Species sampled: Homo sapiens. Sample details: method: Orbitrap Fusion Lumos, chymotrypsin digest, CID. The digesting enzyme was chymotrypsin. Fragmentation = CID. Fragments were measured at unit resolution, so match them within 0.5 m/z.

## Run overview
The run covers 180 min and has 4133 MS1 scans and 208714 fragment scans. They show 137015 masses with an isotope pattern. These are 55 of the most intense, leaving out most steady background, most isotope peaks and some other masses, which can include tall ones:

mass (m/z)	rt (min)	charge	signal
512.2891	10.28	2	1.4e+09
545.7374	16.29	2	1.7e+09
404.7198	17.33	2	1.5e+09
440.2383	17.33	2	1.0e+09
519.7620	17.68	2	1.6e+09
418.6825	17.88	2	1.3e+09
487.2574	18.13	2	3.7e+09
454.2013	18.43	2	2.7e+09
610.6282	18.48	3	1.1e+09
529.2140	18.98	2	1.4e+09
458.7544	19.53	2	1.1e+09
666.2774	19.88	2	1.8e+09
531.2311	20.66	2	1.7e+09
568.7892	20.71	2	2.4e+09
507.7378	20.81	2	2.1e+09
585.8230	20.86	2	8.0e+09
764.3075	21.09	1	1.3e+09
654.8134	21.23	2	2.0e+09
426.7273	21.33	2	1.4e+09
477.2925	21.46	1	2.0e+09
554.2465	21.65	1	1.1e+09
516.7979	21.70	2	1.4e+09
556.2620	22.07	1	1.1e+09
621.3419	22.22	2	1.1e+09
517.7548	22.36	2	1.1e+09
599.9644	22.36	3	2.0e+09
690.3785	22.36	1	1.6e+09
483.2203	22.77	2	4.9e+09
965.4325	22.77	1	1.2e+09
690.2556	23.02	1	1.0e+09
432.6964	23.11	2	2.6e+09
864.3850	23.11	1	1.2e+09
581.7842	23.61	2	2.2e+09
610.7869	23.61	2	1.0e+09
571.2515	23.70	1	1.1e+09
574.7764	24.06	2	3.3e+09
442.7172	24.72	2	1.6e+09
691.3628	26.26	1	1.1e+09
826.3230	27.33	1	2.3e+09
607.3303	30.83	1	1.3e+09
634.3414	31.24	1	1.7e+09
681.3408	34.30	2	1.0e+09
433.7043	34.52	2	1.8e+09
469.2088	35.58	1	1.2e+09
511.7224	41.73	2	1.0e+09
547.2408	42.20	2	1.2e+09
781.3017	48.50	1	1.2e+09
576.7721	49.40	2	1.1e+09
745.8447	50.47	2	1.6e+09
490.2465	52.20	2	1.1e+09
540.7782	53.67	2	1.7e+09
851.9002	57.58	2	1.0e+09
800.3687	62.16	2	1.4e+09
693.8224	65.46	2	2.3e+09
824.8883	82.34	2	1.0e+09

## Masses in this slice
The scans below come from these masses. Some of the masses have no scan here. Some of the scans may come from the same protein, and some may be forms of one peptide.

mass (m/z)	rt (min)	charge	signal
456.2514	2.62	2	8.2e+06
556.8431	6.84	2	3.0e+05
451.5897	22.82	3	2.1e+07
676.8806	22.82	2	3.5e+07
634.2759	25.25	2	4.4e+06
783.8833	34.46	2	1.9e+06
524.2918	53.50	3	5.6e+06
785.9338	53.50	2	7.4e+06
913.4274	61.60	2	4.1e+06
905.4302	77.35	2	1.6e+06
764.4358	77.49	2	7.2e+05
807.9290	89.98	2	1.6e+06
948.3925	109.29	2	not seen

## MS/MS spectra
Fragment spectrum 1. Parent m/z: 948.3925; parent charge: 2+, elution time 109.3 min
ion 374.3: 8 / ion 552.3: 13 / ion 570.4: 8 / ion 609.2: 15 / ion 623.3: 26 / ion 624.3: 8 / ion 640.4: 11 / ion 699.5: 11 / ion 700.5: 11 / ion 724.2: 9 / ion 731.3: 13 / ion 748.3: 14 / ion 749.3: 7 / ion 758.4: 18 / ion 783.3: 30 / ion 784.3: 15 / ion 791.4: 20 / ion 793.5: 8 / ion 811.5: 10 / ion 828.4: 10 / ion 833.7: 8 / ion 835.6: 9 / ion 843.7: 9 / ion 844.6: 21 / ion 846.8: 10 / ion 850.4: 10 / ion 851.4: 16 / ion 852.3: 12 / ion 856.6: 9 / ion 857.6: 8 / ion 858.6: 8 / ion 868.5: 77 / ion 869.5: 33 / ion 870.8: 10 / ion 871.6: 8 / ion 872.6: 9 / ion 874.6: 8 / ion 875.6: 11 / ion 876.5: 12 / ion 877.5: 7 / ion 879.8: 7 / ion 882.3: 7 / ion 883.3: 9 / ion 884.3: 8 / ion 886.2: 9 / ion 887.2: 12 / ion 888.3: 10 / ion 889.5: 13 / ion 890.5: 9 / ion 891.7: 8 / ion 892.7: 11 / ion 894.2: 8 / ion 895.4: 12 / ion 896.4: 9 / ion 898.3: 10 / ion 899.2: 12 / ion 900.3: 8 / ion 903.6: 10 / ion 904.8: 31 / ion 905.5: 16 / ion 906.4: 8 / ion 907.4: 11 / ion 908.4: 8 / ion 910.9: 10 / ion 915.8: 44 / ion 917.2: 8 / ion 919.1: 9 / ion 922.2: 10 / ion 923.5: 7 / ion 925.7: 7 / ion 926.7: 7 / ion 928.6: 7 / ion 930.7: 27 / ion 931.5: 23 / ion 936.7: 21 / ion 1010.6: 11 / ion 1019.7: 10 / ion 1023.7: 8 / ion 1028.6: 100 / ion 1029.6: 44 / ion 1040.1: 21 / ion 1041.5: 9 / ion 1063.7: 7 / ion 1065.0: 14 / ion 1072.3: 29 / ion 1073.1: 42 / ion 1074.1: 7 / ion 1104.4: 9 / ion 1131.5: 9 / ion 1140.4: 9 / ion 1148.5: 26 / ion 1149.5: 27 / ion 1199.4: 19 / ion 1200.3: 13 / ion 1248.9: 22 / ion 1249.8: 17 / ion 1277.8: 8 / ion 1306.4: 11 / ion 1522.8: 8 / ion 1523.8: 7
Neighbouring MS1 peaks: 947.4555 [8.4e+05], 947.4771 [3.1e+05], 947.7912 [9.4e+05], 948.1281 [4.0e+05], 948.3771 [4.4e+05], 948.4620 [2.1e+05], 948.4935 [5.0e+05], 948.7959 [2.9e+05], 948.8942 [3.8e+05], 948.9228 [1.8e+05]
Fragment annotation:
ion	m/z
y6	793.5
y7 +E	922.2
y9 +PE	1148.5
b7	748.3
b7-NH3	731.3
b11-NH3	1199.4
b7 iso1	749.3
b11-NH3 iso1	1200.3
Top hit: NFNGEGEPEELM(+15.99)VDNW (90%)
Source protein: Carbonic anhydrase 2 (CA2, P00918)

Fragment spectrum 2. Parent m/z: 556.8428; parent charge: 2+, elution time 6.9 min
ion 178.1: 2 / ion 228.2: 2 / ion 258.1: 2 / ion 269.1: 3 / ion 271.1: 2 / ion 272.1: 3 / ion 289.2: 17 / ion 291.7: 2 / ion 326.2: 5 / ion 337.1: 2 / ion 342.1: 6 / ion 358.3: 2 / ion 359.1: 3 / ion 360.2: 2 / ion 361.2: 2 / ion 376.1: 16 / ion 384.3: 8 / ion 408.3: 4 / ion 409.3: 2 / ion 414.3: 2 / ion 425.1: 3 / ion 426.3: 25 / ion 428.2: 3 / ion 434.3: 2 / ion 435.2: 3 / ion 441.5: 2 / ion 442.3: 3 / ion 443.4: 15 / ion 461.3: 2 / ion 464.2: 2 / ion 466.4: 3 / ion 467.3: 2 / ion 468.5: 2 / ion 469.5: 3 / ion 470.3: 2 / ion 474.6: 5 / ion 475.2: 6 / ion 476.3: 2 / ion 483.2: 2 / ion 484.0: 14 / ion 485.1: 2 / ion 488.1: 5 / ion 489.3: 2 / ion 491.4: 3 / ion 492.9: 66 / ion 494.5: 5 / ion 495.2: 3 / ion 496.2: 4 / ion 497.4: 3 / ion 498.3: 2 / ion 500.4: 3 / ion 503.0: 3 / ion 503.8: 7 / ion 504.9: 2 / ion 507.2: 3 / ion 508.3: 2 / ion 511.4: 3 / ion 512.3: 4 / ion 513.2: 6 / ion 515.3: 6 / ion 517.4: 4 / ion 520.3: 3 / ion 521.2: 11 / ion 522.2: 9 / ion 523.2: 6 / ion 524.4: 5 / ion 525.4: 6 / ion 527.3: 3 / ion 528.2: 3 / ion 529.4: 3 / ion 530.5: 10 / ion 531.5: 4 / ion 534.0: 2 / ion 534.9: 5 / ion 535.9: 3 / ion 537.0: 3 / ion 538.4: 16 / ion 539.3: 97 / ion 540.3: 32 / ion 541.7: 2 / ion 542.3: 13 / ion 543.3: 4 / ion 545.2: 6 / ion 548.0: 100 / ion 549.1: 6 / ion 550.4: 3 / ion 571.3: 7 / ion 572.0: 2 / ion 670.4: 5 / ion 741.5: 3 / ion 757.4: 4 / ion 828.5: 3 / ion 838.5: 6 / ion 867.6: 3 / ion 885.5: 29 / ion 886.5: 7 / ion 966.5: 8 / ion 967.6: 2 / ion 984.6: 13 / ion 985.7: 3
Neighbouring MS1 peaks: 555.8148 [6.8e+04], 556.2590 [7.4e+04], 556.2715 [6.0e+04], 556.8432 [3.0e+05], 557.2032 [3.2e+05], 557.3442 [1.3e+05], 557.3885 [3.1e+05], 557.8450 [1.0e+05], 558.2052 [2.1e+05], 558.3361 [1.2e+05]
Fragment annotation:
ion	m/z
y5	542.3
y6 +K	670.4
y7 +A	741.5
y8 +S	828.5
y9 +G	885.5
y10 +V	984.6
y10 2+	492.9
b2 +KV	228.2
b6	571.3
b9 +PGL	838.5
y4-NH3	428.2
y9-H2O	867.6
b5-NH3	426.3
y9 2+ or b5	443.4
b10 2+ or y10-H2O 2+	484.0
p-H2O 2+	548.0
y9 iso1	886.5
y10 iso1	985.7
Top hit: KVGSAKPGLQK (99%)
Source protein: Carbonic anhydrase 2 (CA2, P00918)

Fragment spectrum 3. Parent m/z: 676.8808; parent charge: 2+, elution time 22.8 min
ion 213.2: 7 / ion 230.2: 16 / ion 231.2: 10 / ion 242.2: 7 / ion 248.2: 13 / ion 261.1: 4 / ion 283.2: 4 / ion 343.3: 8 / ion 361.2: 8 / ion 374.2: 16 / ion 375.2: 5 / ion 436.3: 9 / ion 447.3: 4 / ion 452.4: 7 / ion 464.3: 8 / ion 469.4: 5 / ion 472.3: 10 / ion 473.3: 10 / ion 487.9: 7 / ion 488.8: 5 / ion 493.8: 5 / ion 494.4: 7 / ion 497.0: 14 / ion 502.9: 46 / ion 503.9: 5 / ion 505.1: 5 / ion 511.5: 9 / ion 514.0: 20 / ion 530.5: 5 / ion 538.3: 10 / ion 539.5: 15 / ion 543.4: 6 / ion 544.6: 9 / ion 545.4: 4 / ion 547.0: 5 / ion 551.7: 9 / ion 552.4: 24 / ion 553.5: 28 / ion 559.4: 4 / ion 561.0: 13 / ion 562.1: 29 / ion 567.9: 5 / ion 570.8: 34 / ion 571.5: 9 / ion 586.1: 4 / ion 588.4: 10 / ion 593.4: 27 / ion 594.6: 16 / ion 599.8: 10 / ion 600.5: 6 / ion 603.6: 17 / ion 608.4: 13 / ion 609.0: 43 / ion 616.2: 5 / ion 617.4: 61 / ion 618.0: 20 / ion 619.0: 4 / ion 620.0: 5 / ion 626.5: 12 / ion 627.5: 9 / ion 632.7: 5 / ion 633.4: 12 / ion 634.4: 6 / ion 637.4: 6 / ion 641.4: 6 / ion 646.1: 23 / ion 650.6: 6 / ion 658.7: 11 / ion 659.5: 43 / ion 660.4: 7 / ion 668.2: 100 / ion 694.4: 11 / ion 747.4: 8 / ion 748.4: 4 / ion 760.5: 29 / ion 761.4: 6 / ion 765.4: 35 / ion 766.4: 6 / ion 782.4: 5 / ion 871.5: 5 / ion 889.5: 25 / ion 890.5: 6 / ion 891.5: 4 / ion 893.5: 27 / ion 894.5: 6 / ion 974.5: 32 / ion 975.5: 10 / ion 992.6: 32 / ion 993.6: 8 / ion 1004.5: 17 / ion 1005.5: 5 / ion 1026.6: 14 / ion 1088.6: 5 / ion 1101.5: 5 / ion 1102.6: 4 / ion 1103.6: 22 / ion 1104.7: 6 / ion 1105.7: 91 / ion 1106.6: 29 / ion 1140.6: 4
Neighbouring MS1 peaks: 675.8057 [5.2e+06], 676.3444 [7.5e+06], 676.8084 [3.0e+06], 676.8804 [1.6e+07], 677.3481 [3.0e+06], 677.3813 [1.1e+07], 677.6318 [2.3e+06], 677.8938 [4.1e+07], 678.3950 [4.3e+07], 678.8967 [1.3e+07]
Fragment annotation:
ion	m/z
y2 +QT	248.2
y3 +I	361.2
y5 +KV	588.4
y6 +A	659.5
y7 +T	760.5
y8 +E	889.5
y9 +H	1026.6
y9 2+	514.0
y10 +N	1140.6
y10 2+	570.8
b2 +VL	213.2
b4 +NH	464.3
b5 +E	593.4
b6 +T	694.4
b7 +A	765.4
b8 +K	893.5
b9 +V	992.6
b10 +I	1105.7
b10 2+	553.5
b11 2+ +Q	617.4
y6-H2O	641.4
y8-H2O	871.5
b4-NH3	447.3
b7-H2O	747.4
b9-H2O	974.5
b10-NH3	1088.6
a4	436.3
p-H2O 2+	668.2
y6 iso1	660.4
y7 iso1	761.4
b7 iso1	766.4
y8 iso1	890.5
b8 iso1	894.5
b9 iso1	993.6
b10 iso1	1106.6
Top hit: VLNHETAKVIQT (99%)
Source protein: Cholesteryl ester transfer protein (CETP, P11597)

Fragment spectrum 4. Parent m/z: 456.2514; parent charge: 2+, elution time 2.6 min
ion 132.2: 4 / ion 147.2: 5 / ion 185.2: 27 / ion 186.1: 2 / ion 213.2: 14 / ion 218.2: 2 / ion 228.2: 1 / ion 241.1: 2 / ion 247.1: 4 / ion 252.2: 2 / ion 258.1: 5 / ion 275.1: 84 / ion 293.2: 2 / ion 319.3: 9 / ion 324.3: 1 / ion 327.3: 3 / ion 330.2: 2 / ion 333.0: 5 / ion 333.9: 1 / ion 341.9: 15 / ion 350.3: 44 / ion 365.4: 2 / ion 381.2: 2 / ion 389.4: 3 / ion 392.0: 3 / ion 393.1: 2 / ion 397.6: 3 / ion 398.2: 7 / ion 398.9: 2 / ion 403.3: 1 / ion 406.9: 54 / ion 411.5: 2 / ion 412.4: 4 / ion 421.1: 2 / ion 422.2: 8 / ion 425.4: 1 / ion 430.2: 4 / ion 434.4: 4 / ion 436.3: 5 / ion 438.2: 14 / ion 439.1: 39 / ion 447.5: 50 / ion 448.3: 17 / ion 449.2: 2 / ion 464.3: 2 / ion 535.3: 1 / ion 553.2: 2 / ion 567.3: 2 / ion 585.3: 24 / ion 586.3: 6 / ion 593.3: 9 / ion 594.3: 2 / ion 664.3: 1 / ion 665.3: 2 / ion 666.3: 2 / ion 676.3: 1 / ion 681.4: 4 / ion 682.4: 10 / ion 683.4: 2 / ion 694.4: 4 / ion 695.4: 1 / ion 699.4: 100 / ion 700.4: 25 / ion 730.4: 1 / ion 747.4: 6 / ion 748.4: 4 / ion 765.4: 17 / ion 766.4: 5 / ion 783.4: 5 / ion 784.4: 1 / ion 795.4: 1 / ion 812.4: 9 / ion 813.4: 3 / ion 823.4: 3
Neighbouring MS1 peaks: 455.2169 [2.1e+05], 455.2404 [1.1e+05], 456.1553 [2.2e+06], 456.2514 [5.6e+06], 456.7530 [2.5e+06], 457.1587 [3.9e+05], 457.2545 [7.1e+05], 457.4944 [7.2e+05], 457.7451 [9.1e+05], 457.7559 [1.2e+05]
Compared with scan 3, this peptide measures about 441.26 Da lighter. Recurring here: that scan's b2, b4, b5, b6 and b7. Shifted by that mass: scan 3's y5 to 147.2 (y1 here), y6 to 218.2 (y2 here), y7 to 319.3 (y3 here), y8 to 448.3 (y4 here), y9 to 585.3 (y5 here).
Fragment annotation:
ion	m/z
y1 +K	147.2
y2 +A	218.2
y3 +T	319.3
y4 +E	448.3
y5 +H	585.3
y5 2+	293.2
y6 +N	699.4
y6 2+	350.3
y7 +L	812.4
y7 2+	406.9
b2 +VL	213.2
b3 +N	327.3
b4 +H	464.3
b5 +E	593.3
b6 +T	694.4
b7 +A	765.4
y4-H2O	430.2
y6-H2O	681.4
y6-NH3	682.4
b7-H2O	747.4
a2	185.2
a4	436.3
p-H2O 2+	447.5
y4 iso1	449.2
y5 iso1	586.3
b5 iso1	594.3
y6-NH3 iso1	683.4
b6 iso1	695.4
y6 iso1	700.4
b7 iso1	766.4
y7 iso1	813.4
Top hit: VLNHETAK (99%)
Source protein: Cholesteryl ester transfer protein (CETP, P11597)

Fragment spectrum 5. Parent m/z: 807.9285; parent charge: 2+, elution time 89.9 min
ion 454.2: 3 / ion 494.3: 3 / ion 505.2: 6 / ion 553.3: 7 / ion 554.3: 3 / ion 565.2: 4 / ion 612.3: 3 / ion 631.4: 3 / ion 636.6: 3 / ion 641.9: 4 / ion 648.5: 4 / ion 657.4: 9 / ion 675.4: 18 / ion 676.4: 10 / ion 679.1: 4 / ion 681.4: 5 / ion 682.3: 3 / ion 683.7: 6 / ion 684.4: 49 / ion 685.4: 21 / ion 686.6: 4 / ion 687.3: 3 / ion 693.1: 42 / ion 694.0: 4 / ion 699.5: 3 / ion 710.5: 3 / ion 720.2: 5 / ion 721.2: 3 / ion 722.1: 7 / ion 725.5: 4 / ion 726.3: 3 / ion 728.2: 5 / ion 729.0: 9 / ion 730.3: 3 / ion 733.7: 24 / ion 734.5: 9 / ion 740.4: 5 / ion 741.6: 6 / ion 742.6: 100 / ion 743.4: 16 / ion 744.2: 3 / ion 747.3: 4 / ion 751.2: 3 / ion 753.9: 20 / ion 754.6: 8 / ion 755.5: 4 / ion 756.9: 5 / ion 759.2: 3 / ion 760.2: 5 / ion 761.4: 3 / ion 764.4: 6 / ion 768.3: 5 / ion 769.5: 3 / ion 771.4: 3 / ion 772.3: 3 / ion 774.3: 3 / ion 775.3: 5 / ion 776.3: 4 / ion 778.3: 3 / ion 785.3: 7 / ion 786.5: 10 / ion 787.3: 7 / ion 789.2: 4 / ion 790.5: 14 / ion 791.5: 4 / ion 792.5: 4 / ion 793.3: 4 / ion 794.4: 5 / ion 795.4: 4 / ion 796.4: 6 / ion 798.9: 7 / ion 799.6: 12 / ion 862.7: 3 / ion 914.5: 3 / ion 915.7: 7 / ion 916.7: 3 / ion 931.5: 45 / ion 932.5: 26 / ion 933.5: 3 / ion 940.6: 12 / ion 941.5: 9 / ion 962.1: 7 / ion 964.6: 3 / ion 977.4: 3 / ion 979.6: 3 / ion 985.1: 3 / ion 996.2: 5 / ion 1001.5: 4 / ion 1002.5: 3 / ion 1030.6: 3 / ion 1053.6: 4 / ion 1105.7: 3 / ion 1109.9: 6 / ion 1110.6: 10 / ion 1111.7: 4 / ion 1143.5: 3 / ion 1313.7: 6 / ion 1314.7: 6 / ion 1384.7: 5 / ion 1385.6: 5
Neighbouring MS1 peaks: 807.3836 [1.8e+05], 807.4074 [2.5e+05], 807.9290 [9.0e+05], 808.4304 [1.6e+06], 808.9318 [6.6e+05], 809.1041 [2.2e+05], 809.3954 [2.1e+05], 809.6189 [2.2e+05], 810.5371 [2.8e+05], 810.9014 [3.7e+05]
Fragment annotation:
ion	m/z
y7	684.4
y9 +QQ	940.6
y11 +AV	1110.6
b5	505.2
b7 +AV	675.4
b9 +QQ	931.5
b11 +PD	1143.5
b13 +GL	1313.7
b14 +A	1384.7
b14 2+	693.1
b15 2+ +V	742.6
b8-H2O	785.3
b8-NH3	786.5
b9-NH3	914.5
b7-H2O or b13 2+	657.4
b7 iso1	676.4
y7 iso1	685.4
b8-NH3 iso1	787.3
b9 iso1	932.5
y11 iso1	1111.7
b13 iso1	1314.7
b14 iso1	1385.6
Top hit: GDFGKAVQQPDGLAVL (99%)
Source protein: Carbonic anhydrase 2 (CA2, P00918)

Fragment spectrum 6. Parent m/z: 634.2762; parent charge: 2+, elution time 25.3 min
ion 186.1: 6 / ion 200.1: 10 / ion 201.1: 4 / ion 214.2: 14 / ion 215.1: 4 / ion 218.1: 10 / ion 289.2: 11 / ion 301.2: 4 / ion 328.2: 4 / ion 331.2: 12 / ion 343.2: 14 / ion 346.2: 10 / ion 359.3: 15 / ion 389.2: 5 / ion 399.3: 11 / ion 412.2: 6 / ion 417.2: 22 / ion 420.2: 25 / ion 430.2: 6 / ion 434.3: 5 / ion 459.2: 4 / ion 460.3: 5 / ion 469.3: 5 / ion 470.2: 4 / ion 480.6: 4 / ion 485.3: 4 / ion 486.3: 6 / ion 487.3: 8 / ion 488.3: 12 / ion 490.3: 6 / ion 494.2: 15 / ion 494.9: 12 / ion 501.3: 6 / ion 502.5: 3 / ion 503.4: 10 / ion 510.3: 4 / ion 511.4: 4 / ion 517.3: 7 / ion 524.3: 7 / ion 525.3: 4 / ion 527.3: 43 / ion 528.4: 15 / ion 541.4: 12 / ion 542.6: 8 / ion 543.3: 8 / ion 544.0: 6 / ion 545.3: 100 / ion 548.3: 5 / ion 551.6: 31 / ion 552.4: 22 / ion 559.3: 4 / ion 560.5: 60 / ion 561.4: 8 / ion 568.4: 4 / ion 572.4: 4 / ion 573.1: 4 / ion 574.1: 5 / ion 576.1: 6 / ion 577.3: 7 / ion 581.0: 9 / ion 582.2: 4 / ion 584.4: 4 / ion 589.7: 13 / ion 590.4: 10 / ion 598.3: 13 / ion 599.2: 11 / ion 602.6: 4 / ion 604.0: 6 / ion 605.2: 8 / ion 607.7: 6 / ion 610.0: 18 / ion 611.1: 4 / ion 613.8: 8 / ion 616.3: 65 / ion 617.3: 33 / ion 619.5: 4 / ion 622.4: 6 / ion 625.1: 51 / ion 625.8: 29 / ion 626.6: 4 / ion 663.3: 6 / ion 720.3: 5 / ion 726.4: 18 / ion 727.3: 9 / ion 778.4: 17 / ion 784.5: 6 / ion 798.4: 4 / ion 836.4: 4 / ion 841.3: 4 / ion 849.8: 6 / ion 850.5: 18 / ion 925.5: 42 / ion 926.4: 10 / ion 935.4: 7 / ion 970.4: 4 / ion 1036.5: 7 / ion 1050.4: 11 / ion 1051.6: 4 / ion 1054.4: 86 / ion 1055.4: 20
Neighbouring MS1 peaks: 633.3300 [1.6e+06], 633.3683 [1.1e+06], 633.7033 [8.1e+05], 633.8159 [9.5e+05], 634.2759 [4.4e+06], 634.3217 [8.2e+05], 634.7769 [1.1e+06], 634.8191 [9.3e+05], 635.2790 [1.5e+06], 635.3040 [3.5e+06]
Fragment annotation:
ion	m/z
y2 +KA	218.1
y5 +SQD	548.3
y6 +D	663.3
y7 +D	778.4
y8 +F	925.5
y9 +E	1054.4
b2 +NV	214.2
b3 +E	343.2
b4 +F	490.3
b5 +D	605.2
b6 +D	720.3
b8 +SQ	935.4
b9 +D	1050.4
y2-H2O	200.1
y9-H2O	1036.5
a2	186.1
p-H2O 2+	625.1
y8 iso1	926.4
b9 iso1	1051.6
y9 iso1	1055.4
Top hit: NVEFDDSQDKA (99%)
Source protein: Carbonic anhydrase 2 (CA2, P00918)

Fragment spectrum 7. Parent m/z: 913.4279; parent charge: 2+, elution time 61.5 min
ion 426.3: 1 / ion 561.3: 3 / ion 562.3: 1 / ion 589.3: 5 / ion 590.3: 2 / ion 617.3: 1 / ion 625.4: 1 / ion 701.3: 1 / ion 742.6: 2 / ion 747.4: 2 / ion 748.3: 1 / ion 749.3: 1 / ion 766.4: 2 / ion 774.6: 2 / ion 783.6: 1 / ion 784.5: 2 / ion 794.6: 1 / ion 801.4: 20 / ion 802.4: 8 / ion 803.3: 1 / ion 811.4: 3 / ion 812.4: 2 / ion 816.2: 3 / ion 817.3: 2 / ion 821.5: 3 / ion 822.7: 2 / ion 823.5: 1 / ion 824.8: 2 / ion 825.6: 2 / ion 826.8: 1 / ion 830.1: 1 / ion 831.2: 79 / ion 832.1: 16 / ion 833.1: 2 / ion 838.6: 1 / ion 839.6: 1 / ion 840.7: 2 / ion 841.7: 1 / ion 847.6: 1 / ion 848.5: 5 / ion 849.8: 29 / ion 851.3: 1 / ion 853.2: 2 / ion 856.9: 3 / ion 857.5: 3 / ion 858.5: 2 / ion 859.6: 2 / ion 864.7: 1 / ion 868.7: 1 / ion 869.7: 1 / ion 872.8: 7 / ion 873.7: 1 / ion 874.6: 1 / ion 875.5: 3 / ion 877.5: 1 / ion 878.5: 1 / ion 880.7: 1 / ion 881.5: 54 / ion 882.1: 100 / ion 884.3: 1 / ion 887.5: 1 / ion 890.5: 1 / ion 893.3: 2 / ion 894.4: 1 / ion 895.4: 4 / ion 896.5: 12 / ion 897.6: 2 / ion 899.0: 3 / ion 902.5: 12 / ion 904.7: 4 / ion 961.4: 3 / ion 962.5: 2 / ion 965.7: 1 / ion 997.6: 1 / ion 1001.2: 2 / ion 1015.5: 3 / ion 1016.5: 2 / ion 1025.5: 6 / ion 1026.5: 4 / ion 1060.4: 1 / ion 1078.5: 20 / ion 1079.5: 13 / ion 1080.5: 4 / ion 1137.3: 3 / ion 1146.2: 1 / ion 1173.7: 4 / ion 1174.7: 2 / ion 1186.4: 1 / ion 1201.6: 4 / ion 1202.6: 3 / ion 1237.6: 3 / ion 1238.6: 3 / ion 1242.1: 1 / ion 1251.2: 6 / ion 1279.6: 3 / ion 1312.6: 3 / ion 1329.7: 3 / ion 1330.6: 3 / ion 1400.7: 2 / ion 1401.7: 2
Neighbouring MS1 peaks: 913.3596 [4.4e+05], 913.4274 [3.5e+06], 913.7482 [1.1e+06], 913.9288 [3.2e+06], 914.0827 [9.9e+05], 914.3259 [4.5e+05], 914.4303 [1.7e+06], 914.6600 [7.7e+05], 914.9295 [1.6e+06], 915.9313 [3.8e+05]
Fragment annotation:
ion	m/z
y7	811.4
y9 +IT	1025.5
y11 +PD	1237.6
b5	589.3
b7 +PD	801.4
b9 +IT	1015.5
b11 +GE	1201.6
b12 +K	1329.7
y8-NH3	895.4
b7-NH3	784.5
b8-H2O	896.5
b12-NH3	1312.6
a5	561.3
b5 iso1	590.3
b7 iso1	802.4
y7 iso1	812.4
b8-H2O iso1	897.6
b9 iso1	1016.5
y9 iso1	1026.5
b11 iso1	1202.6
y11 iso1	1238.6
Top hit: (-17.03)-QRASYPDITGEKAM(+15.99)M(+15.99)L (99%)
Source protein: Cholesteryl ester transfer protein (CETP, P11597)

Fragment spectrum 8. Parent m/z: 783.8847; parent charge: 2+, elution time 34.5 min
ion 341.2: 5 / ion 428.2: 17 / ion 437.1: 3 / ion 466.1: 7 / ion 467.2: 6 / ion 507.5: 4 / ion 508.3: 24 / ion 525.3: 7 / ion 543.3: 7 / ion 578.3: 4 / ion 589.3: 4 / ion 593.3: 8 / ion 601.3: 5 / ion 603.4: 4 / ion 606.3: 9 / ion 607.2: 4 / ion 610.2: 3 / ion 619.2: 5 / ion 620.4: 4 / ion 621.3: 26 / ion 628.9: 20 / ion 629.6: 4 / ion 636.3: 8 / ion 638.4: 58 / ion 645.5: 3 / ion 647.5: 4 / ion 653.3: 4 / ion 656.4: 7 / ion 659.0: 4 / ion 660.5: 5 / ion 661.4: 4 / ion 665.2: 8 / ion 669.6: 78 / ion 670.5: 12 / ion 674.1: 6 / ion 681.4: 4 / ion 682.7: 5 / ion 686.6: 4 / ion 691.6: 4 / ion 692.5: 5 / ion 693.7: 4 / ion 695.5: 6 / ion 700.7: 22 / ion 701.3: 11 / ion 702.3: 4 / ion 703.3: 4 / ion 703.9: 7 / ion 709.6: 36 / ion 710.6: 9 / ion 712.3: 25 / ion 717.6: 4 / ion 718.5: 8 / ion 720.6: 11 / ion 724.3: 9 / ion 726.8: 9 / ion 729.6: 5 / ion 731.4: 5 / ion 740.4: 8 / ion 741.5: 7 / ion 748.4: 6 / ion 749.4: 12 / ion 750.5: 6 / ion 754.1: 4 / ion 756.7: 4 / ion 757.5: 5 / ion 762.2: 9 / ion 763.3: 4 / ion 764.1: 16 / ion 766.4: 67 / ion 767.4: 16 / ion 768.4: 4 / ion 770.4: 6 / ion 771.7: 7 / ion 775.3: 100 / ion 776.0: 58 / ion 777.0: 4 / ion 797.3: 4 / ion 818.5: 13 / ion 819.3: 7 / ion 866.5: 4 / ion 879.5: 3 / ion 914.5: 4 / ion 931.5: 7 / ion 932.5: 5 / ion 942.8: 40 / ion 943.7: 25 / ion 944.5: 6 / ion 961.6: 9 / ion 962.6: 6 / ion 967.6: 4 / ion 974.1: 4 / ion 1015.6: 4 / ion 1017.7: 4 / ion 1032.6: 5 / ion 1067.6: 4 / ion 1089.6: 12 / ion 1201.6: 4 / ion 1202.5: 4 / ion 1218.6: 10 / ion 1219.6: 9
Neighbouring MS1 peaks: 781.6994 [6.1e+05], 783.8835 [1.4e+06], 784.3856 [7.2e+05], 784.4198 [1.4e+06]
Fragment annotation:
ion	m/z
y6	636.3
y7 +I	749.4
y9 +PD	961.6
b5	606.3
b7 +PD	818.5
b8 +I	931.5
b9 +T	1032.6
b10 +G	1089.6
b11 +E	1218.6
b13 2+ +KA	709.6
y7-H2O	731.4
b5-NH3	589.3
b8-NH3	914.5
b9-NH3	1015.6
b11-NH3	1201.6
a5	578.3
p-H2O 2+	775.3
b5 iso1	607.2
y7 iso1	750.5
b7 iso1	819.3
b8 iso1	932.5
y9 iso1	962.6
b11 iso1	1219.6
Top hit: QRASYPDITGEKAM (99%)
Source protein: Cholesteryl ester transfer protein (CETP, P11597)

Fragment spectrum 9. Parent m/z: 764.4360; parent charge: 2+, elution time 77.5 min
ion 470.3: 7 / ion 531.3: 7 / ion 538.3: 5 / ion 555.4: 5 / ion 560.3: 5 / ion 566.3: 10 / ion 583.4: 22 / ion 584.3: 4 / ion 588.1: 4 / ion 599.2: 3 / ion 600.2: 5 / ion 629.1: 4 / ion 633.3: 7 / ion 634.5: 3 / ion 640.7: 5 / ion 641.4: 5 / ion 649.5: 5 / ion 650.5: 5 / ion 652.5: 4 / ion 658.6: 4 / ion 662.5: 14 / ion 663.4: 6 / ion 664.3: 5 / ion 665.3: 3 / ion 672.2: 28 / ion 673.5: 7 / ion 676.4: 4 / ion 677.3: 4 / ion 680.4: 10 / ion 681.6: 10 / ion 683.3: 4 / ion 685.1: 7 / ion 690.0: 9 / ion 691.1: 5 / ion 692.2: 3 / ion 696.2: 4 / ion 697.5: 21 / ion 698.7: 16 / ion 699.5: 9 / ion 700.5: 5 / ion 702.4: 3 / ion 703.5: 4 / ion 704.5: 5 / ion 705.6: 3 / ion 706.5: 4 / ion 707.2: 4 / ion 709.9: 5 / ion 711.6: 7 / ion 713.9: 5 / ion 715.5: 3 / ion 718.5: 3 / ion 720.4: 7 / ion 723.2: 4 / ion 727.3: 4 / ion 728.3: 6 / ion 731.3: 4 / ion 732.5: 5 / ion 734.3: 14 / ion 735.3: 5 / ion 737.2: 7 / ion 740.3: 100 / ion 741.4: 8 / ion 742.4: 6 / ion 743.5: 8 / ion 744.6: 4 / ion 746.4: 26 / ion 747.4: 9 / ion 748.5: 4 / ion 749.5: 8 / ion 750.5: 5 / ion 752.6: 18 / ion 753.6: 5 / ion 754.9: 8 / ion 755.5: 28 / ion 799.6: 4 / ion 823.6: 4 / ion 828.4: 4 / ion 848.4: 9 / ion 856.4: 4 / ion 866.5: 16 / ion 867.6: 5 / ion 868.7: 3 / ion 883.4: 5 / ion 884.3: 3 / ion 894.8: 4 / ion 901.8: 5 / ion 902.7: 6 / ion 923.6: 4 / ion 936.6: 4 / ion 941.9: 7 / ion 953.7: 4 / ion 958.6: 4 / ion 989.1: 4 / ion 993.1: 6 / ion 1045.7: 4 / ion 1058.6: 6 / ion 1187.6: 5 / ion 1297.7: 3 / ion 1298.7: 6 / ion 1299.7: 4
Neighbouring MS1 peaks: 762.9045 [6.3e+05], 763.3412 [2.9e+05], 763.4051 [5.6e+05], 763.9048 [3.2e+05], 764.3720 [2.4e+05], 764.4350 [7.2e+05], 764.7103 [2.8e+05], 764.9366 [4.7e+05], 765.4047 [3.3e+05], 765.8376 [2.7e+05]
Fragment annotation:
ion	m/z
y8	848.4
y10 +PI	1058.6
y11 +E	1187.6
b6	680.4
b8 +SV	866.5
b9 +S	953.7
b7-H2O	749.5
b9-NH3	936.6
a6	652.5
y6 or b6-H2O	662.5
p-H2O 2+	755.5
b8 iso1	867.6
Top hit: VLKEPISVSSEQVL (99%)
Source protein: Carbonic anhydrase 2 (CA2, P00918)

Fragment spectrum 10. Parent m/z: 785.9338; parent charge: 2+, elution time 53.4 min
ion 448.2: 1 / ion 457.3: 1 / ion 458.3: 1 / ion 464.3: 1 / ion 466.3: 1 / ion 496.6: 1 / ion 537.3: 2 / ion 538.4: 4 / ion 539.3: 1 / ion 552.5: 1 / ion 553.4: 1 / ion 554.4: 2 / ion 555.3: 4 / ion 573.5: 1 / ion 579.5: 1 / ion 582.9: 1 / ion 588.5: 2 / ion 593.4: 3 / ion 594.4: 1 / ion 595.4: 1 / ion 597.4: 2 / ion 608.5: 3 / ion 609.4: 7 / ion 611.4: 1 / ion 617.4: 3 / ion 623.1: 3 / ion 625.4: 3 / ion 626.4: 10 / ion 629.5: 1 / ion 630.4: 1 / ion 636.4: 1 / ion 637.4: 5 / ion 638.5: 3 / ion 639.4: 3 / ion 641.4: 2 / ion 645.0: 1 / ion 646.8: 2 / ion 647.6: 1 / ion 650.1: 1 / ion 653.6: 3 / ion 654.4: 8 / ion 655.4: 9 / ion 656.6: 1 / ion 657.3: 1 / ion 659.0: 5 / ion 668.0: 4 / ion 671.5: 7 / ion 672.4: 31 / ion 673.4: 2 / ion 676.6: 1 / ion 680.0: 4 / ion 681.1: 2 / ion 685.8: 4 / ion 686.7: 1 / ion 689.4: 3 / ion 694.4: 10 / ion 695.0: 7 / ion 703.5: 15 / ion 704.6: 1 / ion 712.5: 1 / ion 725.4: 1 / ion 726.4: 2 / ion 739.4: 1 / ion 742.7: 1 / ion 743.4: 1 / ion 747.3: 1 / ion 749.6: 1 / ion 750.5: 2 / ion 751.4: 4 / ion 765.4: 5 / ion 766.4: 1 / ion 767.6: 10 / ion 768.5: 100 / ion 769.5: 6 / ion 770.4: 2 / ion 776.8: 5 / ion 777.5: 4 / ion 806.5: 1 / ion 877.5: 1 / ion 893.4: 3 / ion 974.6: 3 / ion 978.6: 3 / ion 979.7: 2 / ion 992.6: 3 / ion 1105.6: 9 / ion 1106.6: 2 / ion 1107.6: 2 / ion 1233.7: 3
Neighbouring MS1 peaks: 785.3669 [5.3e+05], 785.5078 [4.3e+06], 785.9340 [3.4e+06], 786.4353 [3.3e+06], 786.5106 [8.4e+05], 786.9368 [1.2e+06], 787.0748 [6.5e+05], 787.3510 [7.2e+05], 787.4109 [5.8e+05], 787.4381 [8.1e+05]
Relative to scan 3, the neutral mass is about 218.11 Da heavier. The peaks in common include that scan's b5, b6, b7, b8, b9 and b10. Shifted by that mass, divided by the ion's charge: that scan's y7 to 978.6 (y9 here), y8 to 1107.6 (y10 here), y9 2+ to 623.1 (y11 2+ here), y10 2+ to 680.0 (y12 2+ here).
Fragment annotation:
ion	m/z
y9	978.6
y10 +E	1107.6
y11 2+ +H	623.1
y12 2+ +N	680.0
b5	593.4
b6 +T	694.4
b7 +A	765.4
b8 +K	893.4
b9 +V	992.6
b10 +I	1105.6
b11 +Q	1233.7
b13 2+ +TA	703.5
b9-H2O	974.6
b5 iso1	594.4
b7 iso1	766.4
y9 iso1	979.7
b10 iso1	1106.6
Top hit: VLNHETAKVIQTAF (99%)
Source protein: Cholesteryl ester transfer protein (CETP, P11597)

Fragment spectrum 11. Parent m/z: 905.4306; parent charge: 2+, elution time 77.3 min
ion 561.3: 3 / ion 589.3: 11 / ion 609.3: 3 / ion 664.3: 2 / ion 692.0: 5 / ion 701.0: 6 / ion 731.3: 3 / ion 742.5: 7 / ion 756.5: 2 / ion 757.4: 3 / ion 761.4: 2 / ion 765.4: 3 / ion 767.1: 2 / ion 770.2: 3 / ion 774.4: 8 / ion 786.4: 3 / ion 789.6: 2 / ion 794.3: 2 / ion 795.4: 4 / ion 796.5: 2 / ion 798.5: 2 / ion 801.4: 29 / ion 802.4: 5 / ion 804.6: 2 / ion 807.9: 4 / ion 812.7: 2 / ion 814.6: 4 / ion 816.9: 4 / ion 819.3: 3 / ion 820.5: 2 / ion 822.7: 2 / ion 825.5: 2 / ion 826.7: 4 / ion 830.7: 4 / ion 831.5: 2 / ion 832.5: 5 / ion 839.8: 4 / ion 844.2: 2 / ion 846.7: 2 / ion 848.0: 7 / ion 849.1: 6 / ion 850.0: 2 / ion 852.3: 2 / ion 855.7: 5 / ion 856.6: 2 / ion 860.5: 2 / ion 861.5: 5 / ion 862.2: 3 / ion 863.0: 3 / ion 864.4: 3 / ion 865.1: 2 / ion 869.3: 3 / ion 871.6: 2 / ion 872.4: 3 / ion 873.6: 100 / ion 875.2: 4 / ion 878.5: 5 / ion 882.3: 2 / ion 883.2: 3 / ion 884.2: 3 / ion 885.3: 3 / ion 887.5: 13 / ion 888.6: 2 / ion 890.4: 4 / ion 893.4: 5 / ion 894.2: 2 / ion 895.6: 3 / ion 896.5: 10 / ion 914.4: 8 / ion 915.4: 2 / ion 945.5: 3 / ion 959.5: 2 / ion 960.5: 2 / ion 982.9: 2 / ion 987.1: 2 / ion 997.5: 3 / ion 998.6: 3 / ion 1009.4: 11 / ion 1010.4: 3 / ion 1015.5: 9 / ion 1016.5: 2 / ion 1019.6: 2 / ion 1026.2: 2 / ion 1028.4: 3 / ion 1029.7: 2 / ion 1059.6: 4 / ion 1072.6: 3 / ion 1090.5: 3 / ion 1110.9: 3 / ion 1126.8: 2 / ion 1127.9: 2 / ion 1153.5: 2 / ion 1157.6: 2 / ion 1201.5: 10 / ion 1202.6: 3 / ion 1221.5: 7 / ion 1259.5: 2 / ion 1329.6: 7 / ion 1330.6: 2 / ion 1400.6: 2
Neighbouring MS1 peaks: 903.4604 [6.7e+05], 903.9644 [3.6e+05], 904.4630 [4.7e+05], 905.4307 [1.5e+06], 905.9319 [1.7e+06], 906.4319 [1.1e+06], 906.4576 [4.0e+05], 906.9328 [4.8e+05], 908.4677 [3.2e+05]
Compared with scan 7, this peptide measures about 15.99 Da lighter. The peaks in common include scan 7's b5, b7, b9, b11 and b12. Moved by the same mass: that scan's y7 to 795.4, y9 to 1009.4.
Fragment annotation:
ion	m/z
y5	609.3
y7 +GE	795.4
y9 +IT	1009.4
b5	589.3
b7 +PD	801.4
b8 +I	914.4
b9 +T	1015.5
b10 +G	1072.6
b11 +E	1201.5
b12 +K	1329.6
b13 +A	1400.6
b14 2+ +M(+15.99)	774.4
y8-H2O	878.5
b9-H2O	997.5
a5	561.3
y7 iso1	796.5
b7 iso1	802.4
b8 iso1	915.4
y9 iso1	1010.4
b9 iso1	1016.5
b11 iso1	1202.6
b12 iso1	1330.6
Top hit: (-17.03)-QRASYPDITGEKAM(+15.99)ML (90%); or (-17.03)-QRASYPDITGEKAMM(+15.99)L (10%)
The fragments leave the site open.
Source protein: Cholesteryl ester transfer protein (CETP, P11597)

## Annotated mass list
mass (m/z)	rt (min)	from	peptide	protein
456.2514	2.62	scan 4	VLNHETAK	CETP
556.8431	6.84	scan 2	KVGSAKPGLQK	CA2
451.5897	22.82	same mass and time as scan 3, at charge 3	VLNHETAKVIQT	CETP
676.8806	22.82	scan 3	VLNHETAKVIQT	CETP
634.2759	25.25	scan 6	NVEFDDSQDKA	CA2
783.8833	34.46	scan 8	QRASYPDITGEKAM	CETP
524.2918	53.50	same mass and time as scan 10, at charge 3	VLNHETAKVIQTAF	CETP
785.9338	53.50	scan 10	VLNHETAKVIQTAF	CETP
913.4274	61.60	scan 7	(-17.03)-QRASYPDITGEKAM(+15.99)M(+15.99)L	CETP
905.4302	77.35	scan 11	(-17.03)-QRASYPDITGEKAM(+15.99)ML (site uncertain)	CETP
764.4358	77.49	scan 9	VLKEPISVSSEQVL	CA2
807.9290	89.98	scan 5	GDFGKAVQQPDGLAVL	CA2
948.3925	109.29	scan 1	NFNGEGEPEELM(+15.99)VDNW	CA2

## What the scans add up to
- Scans 1, 2, 5, 6 and 9: 5 peptides of Carbonic anhydrase 2 (CA2, P00918). These scans cover residues 67-77, 128-143, 148-158, 210-223 and 229-244 of its 260 residues.
- Scans 3, 4, 7, 8, 10 and 11: 5 peptides of Cholesteryl ester transfer protein (CETP, P11597). These scans cover residues 39-68 of its 493 residues.